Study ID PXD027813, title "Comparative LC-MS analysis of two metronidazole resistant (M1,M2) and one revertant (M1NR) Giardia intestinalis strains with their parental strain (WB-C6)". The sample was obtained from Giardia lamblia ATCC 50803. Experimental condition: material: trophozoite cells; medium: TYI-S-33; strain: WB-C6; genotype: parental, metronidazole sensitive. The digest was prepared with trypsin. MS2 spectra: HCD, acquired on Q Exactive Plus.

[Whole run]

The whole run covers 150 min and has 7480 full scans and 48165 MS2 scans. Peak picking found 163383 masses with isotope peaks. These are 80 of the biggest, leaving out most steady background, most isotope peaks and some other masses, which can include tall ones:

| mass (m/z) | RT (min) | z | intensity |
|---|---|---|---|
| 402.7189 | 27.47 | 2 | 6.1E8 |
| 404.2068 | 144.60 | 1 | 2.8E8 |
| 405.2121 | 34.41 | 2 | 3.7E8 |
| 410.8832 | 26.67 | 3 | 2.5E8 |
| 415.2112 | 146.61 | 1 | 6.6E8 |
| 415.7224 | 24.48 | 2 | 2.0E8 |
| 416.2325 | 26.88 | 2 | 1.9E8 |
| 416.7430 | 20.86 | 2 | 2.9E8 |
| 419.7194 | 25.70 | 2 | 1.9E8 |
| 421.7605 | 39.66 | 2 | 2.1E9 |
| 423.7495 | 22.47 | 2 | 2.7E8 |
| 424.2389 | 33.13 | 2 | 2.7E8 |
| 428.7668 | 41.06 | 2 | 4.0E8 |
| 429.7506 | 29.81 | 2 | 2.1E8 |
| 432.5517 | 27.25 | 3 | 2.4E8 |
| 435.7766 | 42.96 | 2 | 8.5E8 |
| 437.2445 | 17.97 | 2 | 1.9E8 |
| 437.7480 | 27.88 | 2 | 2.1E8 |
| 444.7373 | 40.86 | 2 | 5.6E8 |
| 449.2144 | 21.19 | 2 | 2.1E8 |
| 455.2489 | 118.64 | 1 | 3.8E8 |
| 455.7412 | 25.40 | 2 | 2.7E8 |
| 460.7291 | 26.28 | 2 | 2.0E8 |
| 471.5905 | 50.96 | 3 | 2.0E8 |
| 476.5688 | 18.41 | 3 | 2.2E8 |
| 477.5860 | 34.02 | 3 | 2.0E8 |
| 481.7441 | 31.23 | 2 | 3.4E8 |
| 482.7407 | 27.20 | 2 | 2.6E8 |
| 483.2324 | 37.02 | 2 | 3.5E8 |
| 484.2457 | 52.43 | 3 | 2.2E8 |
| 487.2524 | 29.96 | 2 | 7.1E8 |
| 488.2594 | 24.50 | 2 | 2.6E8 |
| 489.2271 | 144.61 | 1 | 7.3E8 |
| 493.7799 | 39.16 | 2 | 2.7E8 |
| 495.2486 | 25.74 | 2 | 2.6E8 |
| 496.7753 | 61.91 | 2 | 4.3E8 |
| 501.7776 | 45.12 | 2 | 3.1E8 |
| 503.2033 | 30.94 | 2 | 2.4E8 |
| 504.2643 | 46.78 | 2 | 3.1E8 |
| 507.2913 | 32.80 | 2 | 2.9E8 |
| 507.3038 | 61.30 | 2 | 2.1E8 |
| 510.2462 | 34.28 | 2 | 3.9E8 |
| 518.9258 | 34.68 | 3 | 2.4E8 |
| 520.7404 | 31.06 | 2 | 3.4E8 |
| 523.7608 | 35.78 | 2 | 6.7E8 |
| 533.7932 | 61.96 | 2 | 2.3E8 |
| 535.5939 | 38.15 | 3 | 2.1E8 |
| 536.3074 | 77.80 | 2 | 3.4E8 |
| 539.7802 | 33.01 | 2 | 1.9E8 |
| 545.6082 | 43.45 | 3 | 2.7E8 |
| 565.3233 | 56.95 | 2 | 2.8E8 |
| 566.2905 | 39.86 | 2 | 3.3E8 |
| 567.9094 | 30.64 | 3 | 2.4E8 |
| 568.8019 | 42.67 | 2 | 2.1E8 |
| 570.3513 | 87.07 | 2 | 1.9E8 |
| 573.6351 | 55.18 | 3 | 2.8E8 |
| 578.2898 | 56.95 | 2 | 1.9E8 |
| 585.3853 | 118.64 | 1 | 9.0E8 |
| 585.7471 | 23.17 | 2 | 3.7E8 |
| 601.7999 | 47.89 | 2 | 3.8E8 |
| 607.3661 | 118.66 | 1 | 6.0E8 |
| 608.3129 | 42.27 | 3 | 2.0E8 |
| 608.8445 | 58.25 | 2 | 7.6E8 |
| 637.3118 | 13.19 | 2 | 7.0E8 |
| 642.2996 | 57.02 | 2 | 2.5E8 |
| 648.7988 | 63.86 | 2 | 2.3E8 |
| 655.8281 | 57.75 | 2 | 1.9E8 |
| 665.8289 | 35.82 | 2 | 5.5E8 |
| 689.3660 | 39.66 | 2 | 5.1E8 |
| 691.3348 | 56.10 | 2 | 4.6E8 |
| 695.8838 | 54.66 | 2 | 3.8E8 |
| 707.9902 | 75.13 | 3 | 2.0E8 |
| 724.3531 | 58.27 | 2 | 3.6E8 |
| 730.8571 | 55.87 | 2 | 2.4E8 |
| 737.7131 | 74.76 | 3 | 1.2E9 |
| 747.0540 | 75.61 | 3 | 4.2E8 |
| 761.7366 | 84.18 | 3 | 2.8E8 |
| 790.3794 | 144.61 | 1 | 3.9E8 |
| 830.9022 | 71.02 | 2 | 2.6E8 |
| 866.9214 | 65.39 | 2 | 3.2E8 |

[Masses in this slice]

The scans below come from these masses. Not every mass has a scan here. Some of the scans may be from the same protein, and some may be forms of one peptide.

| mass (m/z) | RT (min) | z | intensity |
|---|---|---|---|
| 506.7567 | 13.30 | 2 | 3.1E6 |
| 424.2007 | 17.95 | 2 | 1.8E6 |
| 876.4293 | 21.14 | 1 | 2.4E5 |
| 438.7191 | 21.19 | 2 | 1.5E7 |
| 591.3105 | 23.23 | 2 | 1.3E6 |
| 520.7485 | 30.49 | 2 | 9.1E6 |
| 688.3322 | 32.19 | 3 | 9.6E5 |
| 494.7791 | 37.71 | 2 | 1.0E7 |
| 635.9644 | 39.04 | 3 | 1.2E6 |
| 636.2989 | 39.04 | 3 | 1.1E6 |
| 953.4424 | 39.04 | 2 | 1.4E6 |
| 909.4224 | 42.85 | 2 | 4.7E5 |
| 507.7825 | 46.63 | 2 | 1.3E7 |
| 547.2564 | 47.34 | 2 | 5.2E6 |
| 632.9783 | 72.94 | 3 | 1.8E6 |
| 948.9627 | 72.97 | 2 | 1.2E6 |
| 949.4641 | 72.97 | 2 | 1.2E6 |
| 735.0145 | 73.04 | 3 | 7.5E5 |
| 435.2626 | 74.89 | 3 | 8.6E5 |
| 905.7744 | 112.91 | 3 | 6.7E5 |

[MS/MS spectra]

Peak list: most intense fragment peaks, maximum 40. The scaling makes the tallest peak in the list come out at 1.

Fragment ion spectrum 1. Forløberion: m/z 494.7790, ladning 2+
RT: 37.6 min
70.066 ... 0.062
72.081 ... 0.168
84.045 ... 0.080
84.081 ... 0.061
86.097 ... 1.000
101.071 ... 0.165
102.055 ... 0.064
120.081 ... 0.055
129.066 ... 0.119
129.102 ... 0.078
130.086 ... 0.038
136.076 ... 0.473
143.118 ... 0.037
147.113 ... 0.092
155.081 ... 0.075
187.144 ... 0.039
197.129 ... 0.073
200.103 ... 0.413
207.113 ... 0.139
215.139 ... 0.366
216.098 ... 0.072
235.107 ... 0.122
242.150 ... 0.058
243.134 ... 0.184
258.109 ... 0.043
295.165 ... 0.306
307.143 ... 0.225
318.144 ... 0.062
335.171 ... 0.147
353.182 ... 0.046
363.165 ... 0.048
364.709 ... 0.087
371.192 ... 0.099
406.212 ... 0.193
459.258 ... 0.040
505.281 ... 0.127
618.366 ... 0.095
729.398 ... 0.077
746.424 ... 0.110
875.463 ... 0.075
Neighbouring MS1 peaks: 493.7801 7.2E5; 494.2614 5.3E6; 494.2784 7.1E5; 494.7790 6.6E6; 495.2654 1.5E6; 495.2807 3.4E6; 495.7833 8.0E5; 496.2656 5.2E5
Fragment assignments: 147.113 y1, 307.143 y2, 406.212 y3, 505.281 y4, 618.366 y5, 746.424 y6, 875.463 y7, 243.134 b2, 371.192 b3, 129.102 y1-H2O, 130.086 y1-NH3, 729.398 y6-NH3, 353.182 b3-H2O, 215.139 a2, 242.150 QI internal, 258.109 EQ internal, 72.081 imm V, 84.045 imm E-H2O, 84.081 imm K-NH3, 86.097 imm L/I, 101.071 imm Q, 102.055 imm E
Likeliest peptide: IEQIVVC(cam)K
Confidence: very strong, 99%
Source protein: serine--tRNA ligase (GL50803_00101501, A8B2X0)

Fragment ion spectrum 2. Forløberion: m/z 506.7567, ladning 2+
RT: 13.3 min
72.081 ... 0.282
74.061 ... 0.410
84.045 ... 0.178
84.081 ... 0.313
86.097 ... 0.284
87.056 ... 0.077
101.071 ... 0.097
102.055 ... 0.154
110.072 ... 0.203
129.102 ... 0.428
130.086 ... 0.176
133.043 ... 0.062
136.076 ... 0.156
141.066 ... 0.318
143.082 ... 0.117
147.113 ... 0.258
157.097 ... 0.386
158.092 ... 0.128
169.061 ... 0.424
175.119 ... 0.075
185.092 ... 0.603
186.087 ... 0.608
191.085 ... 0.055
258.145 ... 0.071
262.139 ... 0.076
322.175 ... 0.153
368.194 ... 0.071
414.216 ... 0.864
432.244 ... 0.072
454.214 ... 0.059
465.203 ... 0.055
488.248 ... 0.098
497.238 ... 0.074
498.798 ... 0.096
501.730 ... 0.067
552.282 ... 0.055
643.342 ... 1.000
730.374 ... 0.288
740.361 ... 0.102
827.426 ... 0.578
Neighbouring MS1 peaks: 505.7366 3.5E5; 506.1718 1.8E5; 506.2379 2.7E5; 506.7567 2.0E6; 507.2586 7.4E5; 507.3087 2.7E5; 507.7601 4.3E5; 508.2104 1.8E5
Fragment assignments: 147.113 y1, 432.244 y4, 643.342 y6, 322.175 y6^2, 730.374 y7, 827.426 y8, 414.216 y8^2, 186.087 b2, 129.102 y1-H2O, 130.086 y1-NH3, 258.145 y2-H2O, 169.061 b2-NH3, 158.092 a2, 157.097 GV internal, 185.092 PS internal, 368.194 PNGV internal, 497.238 PNGVE internal, 72.081 imm V, 84.045 imm E-H2O, 84.081 imm K-NH3, 87.056 imm N, 102.055 imm E
Likeliest peptide: ANPSPNGVEK
Confidence: very strong, 99%
Source protein: serine--tRNA ligase (GL50803_00101501, A8B2X0)

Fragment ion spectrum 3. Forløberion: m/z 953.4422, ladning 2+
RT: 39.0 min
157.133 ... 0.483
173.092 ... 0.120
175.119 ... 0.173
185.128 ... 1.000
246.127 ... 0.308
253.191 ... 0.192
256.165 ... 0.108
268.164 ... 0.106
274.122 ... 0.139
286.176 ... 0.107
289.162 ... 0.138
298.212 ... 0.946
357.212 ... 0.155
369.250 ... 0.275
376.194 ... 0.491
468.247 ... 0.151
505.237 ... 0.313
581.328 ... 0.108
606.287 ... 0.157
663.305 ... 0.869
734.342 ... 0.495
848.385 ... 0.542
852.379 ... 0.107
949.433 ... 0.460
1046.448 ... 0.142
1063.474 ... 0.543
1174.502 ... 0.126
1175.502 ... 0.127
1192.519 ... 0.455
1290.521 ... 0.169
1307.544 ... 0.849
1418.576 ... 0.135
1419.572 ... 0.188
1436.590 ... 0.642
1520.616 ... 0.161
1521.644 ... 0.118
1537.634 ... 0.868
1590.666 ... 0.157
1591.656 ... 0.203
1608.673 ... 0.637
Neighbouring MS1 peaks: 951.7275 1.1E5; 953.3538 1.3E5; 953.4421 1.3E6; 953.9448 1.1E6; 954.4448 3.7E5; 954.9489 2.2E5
Fragment assignments: 175.119 y1, 289.162 y2, 376.194 y3, 505.237 y4, 606.287 y5, 663.305 y6, 734.342 y7, 848.385 y8, 949.433 y9, 1063.474 y10, 1192.519 y11, 1307.544 y12, 1436.590 y13, 1537.634 y14, 1608.673 y15, 185.128 b2, 298.212 b3, 369.250 b4, 1046.448 y10-NH3, 1174.502 y11-H2O, 1175.502 y11-NH3, 1290.521 y12-NH3, 1418.576 y13-H2O, 1419.572 y13-NH3, 1520.616 y14-NH3, 1590.666 y15-H2O, 1591.656 y15-NH3, 852.379 y16-H2O^2, 581.328 b6-H2O, 157.133 a2, 173.092 AT internal, 268.164 IAT-H2O internal, 286.176 IAT internal
Likeliest peptide: ALIATEDENTNAGTESNR
Confidence: very strong, 99%
Source protein: Uncharacterized protein (GL50803_008048, A8B6L2)

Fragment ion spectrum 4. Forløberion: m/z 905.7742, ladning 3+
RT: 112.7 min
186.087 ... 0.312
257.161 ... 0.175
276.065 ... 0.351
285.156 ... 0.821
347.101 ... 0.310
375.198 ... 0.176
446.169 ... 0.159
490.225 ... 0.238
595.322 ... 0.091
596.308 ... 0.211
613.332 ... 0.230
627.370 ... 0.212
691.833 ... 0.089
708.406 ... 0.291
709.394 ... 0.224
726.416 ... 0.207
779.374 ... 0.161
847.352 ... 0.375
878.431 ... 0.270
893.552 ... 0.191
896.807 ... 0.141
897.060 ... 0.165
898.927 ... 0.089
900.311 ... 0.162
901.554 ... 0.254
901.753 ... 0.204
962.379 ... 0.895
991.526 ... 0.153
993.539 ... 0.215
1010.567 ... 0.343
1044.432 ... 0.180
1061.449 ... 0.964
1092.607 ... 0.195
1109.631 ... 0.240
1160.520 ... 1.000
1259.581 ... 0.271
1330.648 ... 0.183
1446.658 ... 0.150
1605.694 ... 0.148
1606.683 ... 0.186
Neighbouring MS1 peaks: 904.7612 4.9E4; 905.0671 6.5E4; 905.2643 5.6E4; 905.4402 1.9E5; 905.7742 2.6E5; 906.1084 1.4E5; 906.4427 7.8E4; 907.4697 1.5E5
Fragment assignments: 375.198 y3, 490.225 y4, 847.352 y7, 962.379 y8, 1061.449 y9, 1160.520 y10, 1259.581 y11, 1605.694 y14, 186.087 b2, 285.156 b3, 613.332 b6, 726.416 b7, 1010.567 b10, 1109.631 b11, 1044.432 y9-NH3, 595.322 b6-H2O, 596.308 b6-NH3, 708.406 b7-H2O, 709.394 b7-NH3, 993.539 b10-NH3, 1092.607 b11-NH3, 257.161 a3, 276.065 C(cam)D internal, 347.101 C(cam)DA internal, 446.169 VC(cam)DA internal
Likeliest peptide: NAVLNTIGNIVC(cam)DAVVVDNNEDNNK isolated at M+1
Confidence: very strong, 99%
Source protein: serine--tRNA ligase (GL50803_00101501, A8B2X0)

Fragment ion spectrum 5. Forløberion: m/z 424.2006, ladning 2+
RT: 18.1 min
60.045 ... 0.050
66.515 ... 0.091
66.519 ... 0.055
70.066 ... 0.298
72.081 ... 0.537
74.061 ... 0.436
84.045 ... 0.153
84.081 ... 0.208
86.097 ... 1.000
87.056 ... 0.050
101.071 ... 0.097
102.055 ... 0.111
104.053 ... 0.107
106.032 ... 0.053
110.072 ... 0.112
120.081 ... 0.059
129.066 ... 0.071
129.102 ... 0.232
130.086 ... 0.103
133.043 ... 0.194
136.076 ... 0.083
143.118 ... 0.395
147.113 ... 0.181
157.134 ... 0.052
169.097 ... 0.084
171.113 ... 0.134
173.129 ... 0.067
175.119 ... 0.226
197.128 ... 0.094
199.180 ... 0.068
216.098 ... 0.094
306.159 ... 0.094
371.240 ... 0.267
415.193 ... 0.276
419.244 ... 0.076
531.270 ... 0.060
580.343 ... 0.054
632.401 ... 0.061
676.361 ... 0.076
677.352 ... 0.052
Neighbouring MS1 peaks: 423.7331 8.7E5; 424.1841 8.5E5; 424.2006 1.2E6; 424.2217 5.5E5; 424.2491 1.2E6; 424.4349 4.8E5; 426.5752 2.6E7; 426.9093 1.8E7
Fragment assignments: 175.119 y1, 371.240 y3, 531.270 y4, 101.071 a1, 415.193 prec-H2O^2, 70.066 imm P, 72.081 imm V, 84.045 imm Q-NH3, 104.053 imm M, 133.043 imm C(cam)
Likeliest peptide: QGMC(cam)PVR
Confidence: strong, 95%
Source protein: Uncharacterized protein (GL50803_008048, A8B6L2)

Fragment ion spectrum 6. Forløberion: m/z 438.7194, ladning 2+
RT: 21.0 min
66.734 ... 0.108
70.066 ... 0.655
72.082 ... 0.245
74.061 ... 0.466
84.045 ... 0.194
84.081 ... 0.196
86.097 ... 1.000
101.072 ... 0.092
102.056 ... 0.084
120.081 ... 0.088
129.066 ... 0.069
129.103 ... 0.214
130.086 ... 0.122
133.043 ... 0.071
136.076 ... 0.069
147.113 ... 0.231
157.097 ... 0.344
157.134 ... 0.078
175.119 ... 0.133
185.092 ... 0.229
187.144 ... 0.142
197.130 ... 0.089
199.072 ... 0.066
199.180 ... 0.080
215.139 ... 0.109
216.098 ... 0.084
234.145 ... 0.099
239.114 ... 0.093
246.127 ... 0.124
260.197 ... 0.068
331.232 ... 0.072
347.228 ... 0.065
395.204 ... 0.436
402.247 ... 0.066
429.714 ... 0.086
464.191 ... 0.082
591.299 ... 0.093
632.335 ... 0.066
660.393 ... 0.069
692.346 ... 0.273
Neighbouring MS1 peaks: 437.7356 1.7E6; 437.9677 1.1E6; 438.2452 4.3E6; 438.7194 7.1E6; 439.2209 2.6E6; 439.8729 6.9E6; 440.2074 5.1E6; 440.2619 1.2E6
Fragment assignments: 147.113 y1, 234.145 y2, 347.228 y3, 591.299 y5, 692.346 y6, 395.204 y7^2, 185.092 b2, 129.103 y1-H2O, 130.086 y1-NH3, 157.097 a2, 429.714 prec-H2O^2, 70.066 imm P, 74.061 imm T, 84.045 imm E-H2O, 84.081 imm K-NH3, 86.097 imm L/I, 102.056 imm E
Likeliest peptide: SPTDELSK
Confidence: very strong, 99%
Source protein: serine--tRNA ligase (GL50803_00101501, A8B2X0)

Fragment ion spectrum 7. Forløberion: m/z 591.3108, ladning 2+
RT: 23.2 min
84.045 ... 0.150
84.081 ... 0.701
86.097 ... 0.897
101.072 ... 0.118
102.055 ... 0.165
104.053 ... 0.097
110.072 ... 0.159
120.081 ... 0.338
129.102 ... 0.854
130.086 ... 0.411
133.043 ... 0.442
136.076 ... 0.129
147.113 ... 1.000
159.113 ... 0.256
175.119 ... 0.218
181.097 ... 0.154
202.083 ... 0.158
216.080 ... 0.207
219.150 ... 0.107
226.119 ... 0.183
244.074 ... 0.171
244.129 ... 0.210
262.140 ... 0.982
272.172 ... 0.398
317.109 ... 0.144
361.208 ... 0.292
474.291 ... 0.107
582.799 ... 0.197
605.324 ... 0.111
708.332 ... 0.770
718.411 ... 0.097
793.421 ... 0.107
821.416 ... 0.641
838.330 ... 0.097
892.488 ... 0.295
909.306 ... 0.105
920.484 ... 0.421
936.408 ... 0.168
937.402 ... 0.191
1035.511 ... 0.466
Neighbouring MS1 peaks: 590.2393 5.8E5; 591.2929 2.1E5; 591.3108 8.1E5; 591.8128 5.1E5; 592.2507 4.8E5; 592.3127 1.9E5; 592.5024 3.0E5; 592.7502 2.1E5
Fragment assignments: 147.113 y1, 262.140 y2, 361.208 y3, 474.291 y4, 708.332 b6, 821.416 b7, 920.484 b8, 1035.511 b9, 129.102 y1-H2O, 130.086 y1-NH3, 244.129 y2-H2O, 793.421 a7, 892.488 a8, 582.799 prec-NH3^2, 84.045 imm E-H2O, 84.081 imm K-NH3, 86.097 imm L/I, 102.055 imm E, 136.076 imm Y
Likeliest peptide: RYASTEIVDK
Confidence: strong, 90%
Source protein: serine--tRNA ligase (GL50803_00101501, A8B2X0)

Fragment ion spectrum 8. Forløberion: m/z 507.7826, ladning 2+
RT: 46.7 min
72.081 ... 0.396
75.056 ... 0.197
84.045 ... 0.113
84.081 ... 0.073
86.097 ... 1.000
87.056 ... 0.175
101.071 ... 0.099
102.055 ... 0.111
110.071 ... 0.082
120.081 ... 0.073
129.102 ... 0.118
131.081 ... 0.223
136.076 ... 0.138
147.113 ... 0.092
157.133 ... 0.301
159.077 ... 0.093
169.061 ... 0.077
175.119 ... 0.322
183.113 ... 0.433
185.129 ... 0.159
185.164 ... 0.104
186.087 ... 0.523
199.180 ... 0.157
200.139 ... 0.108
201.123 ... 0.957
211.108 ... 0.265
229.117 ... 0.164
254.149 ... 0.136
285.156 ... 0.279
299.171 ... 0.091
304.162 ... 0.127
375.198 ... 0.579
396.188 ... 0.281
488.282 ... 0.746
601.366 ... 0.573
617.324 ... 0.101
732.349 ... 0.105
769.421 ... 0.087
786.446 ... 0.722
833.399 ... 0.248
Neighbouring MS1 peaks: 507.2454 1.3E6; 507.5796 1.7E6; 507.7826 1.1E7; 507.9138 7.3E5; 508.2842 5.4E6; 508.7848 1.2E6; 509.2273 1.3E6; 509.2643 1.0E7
Fragment assignments: 175.119 y1, 304.162 y2, 375.198 y3, 488.282 y4, 601.366 y5, 786.446 y7, 229.117 b2, 769.421 y7-NH3, 211.108 b2-H2O, 396.188 b4-H2O, 102.055 a1, 201.123 a2, 157.133 LA-CO internal, 185.129 LA internal, 186.087 GQ internal, 285.156 VGQ internal, 299.171 GQL internal, 72.081 imm V, 84.045 imm E-H2O, 86.097 imm L/I, 101.071 imm Q
Likeliest peptide: EVGQLLAER
Confidence: very strong, 99%
Source protein: serine--tRNA ligase (GL50803_00101501, A8B2X0)

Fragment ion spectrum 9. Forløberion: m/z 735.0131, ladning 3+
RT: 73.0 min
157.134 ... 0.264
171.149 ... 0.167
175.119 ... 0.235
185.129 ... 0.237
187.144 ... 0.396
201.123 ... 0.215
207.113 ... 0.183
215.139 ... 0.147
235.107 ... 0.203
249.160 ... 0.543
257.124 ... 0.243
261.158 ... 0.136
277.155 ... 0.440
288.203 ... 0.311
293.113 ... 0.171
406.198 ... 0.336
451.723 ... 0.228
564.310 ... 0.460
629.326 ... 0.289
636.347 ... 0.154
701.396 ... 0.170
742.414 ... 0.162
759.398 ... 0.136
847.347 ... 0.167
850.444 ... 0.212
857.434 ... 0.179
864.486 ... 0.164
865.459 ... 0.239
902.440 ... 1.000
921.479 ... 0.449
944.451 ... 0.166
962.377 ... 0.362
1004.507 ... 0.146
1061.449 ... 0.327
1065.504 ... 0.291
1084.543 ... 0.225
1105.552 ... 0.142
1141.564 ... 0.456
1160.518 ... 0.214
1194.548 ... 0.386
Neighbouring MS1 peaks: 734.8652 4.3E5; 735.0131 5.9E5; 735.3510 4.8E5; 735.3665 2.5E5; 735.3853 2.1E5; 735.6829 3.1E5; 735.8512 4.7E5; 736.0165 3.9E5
Fragment assignments: 261.158 y2, 847.347 y7, 962.377 y8, 1061.449 y9, 1160.518 y10, 215.139 b2, 944.451 b9, 187.144 a2
Likeliest peptide: TIGNIVC(cam)DAVVVDNNEDNNK
Confidence: strong, 90%
Source protein: serine--tRNA ligase (GL50803_00101501, A8B2X0)

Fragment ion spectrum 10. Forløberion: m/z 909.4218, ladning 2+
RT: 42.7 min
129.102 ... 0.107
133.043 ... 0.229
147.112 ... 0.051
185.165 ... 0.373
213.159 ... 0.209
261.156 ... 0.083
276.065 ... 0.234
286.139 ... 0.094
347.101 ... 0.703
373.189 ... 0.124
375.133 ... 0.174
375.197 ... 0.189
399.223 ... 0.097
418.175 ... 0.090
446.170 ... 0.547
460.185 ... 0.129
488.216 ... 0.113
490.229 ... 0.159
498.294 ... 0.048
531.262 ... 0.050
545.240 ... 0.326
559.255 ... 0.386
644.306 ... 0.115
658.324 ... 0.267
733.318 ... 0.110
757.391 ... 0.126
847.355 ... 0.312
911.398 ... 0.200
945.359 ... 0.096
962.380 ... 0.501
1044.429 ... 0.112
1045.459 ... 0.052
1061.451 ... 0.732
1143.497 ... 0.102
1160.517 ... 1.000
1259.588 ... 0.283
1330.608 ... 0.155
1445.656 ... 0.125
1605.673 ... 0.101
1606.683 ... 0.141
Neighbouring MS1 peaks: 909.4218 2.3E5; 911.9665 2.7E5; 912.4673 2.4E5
Against scan 9, the neutral mass is about 385.19 Da lighter. Recurring here: scan 9's y2, y7, y8, y9 and y10. Moved by the same mass: scan 9's b9 to 559.255 (b5 here).
Fragment assignments: 147.112 y1, 261.156 y2, 375.197 y3, 490.229 y4, 733.318 y6, 847.355 y7, 962.380 y8, 1061.451 y9, 1160.517 y10, 1259.588 y11, 1330.608 y12, 1445.656 y13, 1605.673 y14, 213.159 b2, 373.189 b3, 488.216 b4, 559.255 b5, 658.324 b6, 757.391 b7, 129.102 y1-H2O, 945.359 y8-NH3, 1044.429 y9-NH3, 1143.497 y10-NH3, 185.165 a2, 531.262 a5, 276.065 C(cam)D internal, 286.139 DAV internal, 347.101 C(cam)DA internal, 375.133 VC(cam)D internal, 446.170 VC(cam)DA internal, 133.043 imm C(cam), 1606.683 y14 M+1
Likeliest peptide: IVC(cam)DAVVVDNNEDNNK
Confidence: very strong, 99%
Source protein: serine--tRNA ligase (GL50803_00101501, A8B2X0)

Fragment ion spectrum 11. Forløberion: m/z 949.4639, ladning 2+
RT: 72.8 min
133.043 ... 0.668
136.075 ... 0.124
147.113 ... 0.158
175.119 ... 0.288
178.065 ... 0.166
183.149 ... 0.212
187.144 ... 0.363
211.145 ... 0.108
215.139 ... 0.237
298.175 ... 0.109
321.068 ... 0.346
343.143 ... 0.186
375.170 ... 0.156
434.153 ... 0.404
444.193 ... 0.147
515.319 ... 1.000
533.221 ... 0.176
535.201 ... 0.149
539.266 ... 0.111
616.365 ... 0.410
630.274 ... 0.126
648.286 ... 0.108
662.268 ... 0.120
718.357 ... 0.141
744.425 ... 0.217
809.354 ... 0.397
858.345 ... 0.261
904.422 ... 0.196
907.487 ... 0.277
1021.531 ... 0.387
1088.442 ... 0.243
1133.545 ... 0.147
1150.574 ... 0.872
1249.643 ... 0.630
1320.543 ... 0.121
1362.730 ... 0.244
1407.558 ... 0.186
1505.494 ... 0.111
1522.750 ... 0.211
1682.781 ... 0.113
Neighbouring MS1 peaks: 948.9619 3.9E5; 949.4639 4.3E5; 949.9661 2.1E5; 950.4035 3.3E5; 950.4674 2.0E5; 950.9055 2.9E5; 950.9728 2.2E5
Fragment assignments: 147.113 y1, 515.319 y5, 616.365 y6, 744.425 y7, 907.487 y8, 1021.531 y9, 1150.574 y10, 1249.643 y11, 1362.730 y12, 1522.750 y13, 1682.781 y14, 215.139 b2, 375.170 b3, 535.201 b4, 648.286 b5, 1133.545 y10-NH3, 630.274 b5-H2O, 187.144 a2, 321.068 C(cam)C(cam) internal, 434.153 LC(cam)C(cam) internal, 533.221 C(cam)C(cam)LV internal, 133.043 imm C(cam), 136.075 imm Y
Likeliest peptide: TLC(cam)C(cam)LVENYQTPTGIK isolated at M+1
Confidence: very strong, 99%
Source protein: serine--tRNA ligase (GL50803_00101501, A8B2X0)

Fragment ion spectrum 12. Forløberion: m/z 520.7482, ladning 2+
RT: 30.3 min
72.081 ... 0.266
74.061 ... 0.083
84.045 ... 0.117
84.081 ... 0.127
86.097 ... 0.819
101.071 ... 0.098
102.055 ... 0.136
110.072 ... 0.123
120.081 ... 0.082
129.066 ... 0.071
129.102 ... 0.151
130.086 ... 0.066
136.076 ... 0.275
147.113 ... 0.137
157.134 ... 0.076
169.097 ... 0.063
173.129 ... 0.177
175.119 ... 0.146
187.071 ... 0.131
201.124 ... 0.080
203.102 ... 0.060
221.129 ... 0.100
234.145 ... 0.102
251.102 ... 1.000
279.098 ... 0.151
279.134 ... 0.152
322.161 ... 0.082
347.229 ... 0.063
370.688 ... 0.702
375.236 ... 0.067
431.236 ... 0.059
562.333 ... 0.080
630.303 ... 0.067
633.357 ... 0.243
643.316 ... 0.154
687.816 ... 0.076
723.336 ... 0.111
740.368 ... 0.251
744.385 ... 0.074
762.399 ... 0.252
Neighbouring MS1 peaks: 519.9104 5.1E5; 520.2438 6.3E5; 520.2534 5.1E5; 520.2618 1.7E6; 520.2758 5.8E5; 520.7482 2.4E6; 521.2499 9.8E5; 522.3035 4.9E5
Fragment assignments: 147.113 y1, 234.145 y2, 347.229 y3, 633.357 y6, 762.399 y7, 279.098 b2, 129.102 y1-H2O, 130.086 y1-NH3, 744.385 y7-H2O, 251.102 a2, 173.129 LS-CO internal, 201.124 LS internal, 84.045 imm E-H2O, 84.081 imm K-NH3, 86.097 imm L/I, 101.071 imm Q, 102.055 imm E, 136.076 imm Y
Likeliest peptide: DYEASQLSK
Confidence: very strong, 99%
Source protein: serine--tRNA ligase (GL50803_00101501, A8B2X0)

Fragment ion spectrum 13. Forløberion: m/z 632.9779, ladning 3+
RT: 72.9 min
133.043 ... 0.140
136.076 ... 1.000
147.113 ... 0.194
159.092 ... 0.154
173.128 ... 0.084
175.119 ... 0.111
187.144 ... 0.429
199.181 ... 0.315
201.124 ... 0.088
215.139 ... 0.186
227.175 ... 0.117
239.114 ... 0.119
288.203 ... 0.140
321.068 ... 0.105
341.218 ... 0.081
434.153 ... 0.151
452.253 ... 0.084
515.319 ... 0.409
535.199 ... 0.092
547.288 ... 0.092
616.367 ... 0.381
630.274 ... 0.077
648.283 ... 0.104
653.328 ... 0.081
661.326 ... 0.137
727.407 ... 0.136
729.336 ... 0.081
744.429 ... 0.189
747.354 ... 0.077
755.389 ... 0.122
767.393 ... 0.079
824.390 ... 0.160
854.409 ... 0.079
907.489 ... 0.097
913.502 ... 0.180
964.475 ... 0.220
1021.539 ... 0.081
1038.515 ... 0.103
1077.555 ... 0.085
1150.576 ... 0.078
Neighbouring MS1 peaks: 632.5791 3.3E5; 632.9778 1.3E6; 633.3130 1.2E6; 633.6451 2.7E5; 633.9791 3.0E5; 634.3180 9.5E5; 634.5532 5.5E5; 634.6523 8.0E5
Fragment assignments: 147.113 y1, 515.319 y5, 616.367 y6, 744.429 y7, 907.489 y8, 1021.539 y9, 1150.576 y10, 215.139 b2, 535.199 b4, 648.283 b5, 747.354 b6, 201.124 y4-NH3^2, 727.407 y7-NH3, 630.274 b5-H2O, 729.336 b6-H2O, 187.144 a2, 321.068 C(cam)C(cam) internal, 434.153 LC(cam)C(cam) internal, 133.043 imm C(cam), 136.076 imm Y
Likeliest peptide: TLC(cam)C(cam)LVENYQTPTGIK
Confidence: very strong, 99%
Source protein: serine--tRNA ligase (GL50803_00101501, A8B2X0)

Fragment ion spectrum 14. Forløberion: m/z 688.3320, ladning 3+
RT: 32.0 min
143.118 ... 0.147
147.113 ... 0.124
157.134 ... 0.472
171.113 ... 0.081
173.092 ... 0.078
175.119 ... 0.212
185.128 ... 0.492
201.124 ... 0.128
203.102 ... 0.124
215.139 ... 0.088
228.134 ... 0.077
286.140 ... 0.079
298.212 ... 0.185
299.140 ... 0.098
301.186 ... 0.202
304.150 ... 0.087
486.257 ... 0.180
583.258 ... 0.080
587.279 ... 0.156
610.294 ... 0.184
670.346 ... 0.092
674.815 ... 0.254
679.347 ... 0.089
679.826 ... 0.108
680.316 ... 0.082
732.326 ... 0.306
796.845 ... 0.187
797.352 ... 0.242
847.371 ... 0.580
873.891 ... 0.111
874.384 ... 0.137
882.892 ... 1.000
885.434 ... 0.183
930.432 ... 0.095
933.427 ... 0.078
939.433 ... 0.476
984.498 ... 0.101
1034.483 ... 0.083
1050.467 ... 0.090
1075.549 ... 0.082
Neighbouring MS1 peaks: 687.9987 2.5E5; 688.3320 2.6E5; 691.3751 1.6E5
Fragment assignments: 175.119 y1, 610.294 y11^2, 674.815 y12^2, 732.326 y13^2, 796.845 y14^2, 847.371 y15^2, 882.892 y16^2, 939.433 y17^2, 185.128 b2, 298.212 b3, 873.891 y16-H2O^2, 874.384 y16-NH3^2, 930.432 y17-H2O^2, 157.134 a2, 173.092 AT internal, 797.352 y14^2 M+1
Likeliest peptide: ALIATEDENTNAGTESNRR isolated at M+1
Confidence: strong, 90%
Source protein: Uncharacterized protein (GL50803_008048, A8B6L2)

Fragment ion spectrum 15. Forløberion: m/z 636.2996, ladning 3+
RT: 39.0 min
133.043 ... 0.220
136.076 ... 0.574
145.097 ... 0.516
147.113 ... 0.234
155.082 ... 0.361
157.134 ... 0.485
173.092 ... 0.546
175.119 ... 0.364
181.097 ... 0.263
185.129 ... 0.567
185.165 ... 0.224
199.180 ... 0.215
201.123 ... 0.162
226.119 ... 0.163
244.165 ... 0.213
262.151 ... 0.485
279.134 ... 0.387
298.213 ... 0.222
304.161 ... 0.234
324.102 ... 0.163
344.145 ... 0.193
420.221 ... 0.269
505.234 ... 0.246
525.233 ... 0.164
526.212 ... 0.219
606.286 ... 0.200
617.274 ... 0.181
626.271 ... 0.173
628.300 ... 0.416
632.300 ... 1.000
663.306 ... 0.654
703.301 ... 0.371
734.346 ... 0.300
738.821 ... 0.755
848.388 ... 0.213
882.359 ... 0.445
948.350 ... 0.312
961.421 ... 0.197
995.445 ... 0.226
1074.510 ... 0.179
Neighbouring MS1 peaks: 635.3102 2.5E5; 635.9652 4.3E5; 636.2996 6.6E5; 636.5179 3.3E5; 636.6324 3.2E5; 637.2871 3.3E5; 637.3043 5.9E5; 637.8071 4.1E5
Fragment assignments: 175.119 y1, 505.234 y4, 606.286 y5, 663.306 y6, 734.346 y7, 848.388 y8, 185.129 b2, 298.213 b3, 157.134 a2
Likeliest peptide: ALIATEDENTNAGTESNR isolated at M+1
Confidence: strong, 90%
Source protein: Uncharacterized protein (GL50803_008048, A8B6L2)

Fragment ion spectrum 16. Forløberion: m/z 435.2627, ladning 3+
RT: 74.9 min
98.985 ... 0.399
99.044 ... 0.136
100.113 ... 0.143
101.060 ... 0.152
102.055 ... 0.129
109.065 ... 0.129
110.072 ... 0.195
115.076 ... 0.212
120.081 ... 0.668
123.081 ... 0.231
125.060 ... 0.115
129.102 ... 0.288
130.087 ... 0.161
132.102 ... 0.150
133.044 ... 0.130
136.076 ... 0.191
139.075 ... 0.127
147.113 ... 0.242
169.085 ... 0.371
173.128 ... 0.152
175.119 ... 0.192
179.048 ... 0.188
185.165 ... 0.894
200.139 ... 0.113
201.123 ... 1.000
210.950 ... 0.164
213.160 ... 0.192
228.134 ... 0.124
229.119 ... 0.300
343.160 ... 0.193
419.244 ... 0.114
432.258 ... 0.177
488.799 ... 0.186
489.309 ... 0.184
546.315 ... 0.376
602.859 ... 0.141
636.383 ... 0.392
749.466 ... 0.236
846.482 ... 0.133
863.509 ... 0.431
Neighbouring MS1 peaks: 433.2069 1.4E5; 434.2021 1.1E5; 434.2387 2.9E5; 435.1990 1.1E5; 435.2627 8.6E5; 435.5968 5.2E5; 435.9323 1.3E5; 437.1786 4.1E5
Fragment assignments: 147.113 y1, 489.309 y4, 636.383 y5, 749.466 y6, 863.509 y7, 432.258 y7^2, 488.799 y8^2, 546.315 y9^2, 602.859 y10^2, 213.160 b2, 129.102 y1-H2O, 130.087 y1-NH3, 846.482 y7-NH3, 185.165 a2, 200.139 IN-CO internal, 201.123 LD-CO internal, 228.134 IN internal, 229.119 LD internal, 343.160 DIN internal, 120.081 imm F
Likeliest peptide: VLDINLFRVSK
Confidence: very strong, 99%
Source protein: serine--tRNA ligase (GL50803_00101501, A8B2X0)

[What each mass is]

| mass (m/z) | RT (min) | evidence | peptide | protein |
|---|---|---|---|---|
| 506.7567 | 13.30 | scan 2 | ANPSPNGVEK | serine--tRNA ligase (A8B2X0) |
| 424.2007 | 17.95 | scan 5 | QGMC(cam)PVR | Uncharacterized protein (A8B6L2) |
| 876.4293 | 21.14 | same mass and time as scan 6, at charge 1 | SPTDELSK | serine--tRNA ligase (A8B2X0) |
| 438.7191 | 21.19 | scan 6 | SPTDELSK | serine--tRNA ligase (A8B2X0) |
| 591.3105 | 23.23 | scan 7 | RYASTEIVDK | serine--tRNA ligase (A8B2X0) |
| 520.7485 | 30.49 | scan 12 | DYEASQLSK | serine--tRNA ligase (A8B2X0) |
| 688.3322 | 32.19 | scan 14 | ALIATEDENTNAGTESNRR isolated at M+1 | Uncharacterized protein (A8B6L2) |
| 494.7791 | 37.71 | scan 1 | IEQIVVC(cam)K | serine--tRNA ligase (A8B2X0) |
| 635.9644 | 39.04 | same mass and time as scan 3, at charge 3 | ALIATEDENTNAGTESNR | Uncharacterized protein (A8B6L2) |
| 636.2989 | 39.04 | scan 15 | ALIATEDENTNAGTESNR isolated at M+1 | Uncharacterized protein (A8B6L2) |
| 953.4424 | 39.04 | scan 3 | ALIATEDENTNAGTESNR | Uncharacterized protein (A8B6L2) |
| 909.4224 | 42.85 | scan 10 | IVC(cam)DAVVVDNNEDNNK | serine--tRNA ligase (A8B2X0) |
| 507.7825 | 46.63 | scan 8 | EVGQLLAER | serine--tRNA ligase (A8B2X0) |
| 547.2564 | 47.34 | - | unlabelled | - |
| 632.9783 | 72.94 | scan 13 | TLC(cam)C(cam)LVENYQTPTGIK | serine--tRNA ligase (A8B2X0) |
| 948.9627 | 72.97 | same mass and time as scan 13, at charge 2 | TLC(cam)C(cam)LVENYQTPTGIK | serine--tRNA ligase (A8B2X0) |
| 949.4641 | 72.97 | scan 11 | TLC(cam)C(cam)LVENYQTPTGIK isolated at M+1 | serine--tRNA ligase (A8B2X0) |
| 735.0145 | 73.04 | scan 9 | TIGNIVC(cam)DAVVVDNNEDNNK | serine--tRNA ligase (A8B2X0) |
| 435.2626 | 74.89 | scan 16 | VLDINLFRVSK | serine--tRNA ligase (A8B2X0) |
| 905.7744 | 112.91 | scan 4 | NAVLNTIGNIVC(cam)DAVVVDNNEDNNK isolated at M+1 | serine--tRNA ligase (A8B2X0) |

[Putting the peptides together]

- Scans 1, 2, 4, 6, 7, 8, 9, 10, 11, 12, 13 and 16: 11 peptides of serine--tRNA ligase (GL50803_00101501, A8B2X0). These scans cover residues 2-12, 26-35, 47-55, 72-79, 94-127, 138-147, 318-325 and 424-439 of its 457 residues.
- Scans 3, 5, 14 and 15: 3 peptides of Uncharacterized protein (GL50803_008048, A8B6L2). These scans cover residues 26-44 and 188-194 of its 411 residues.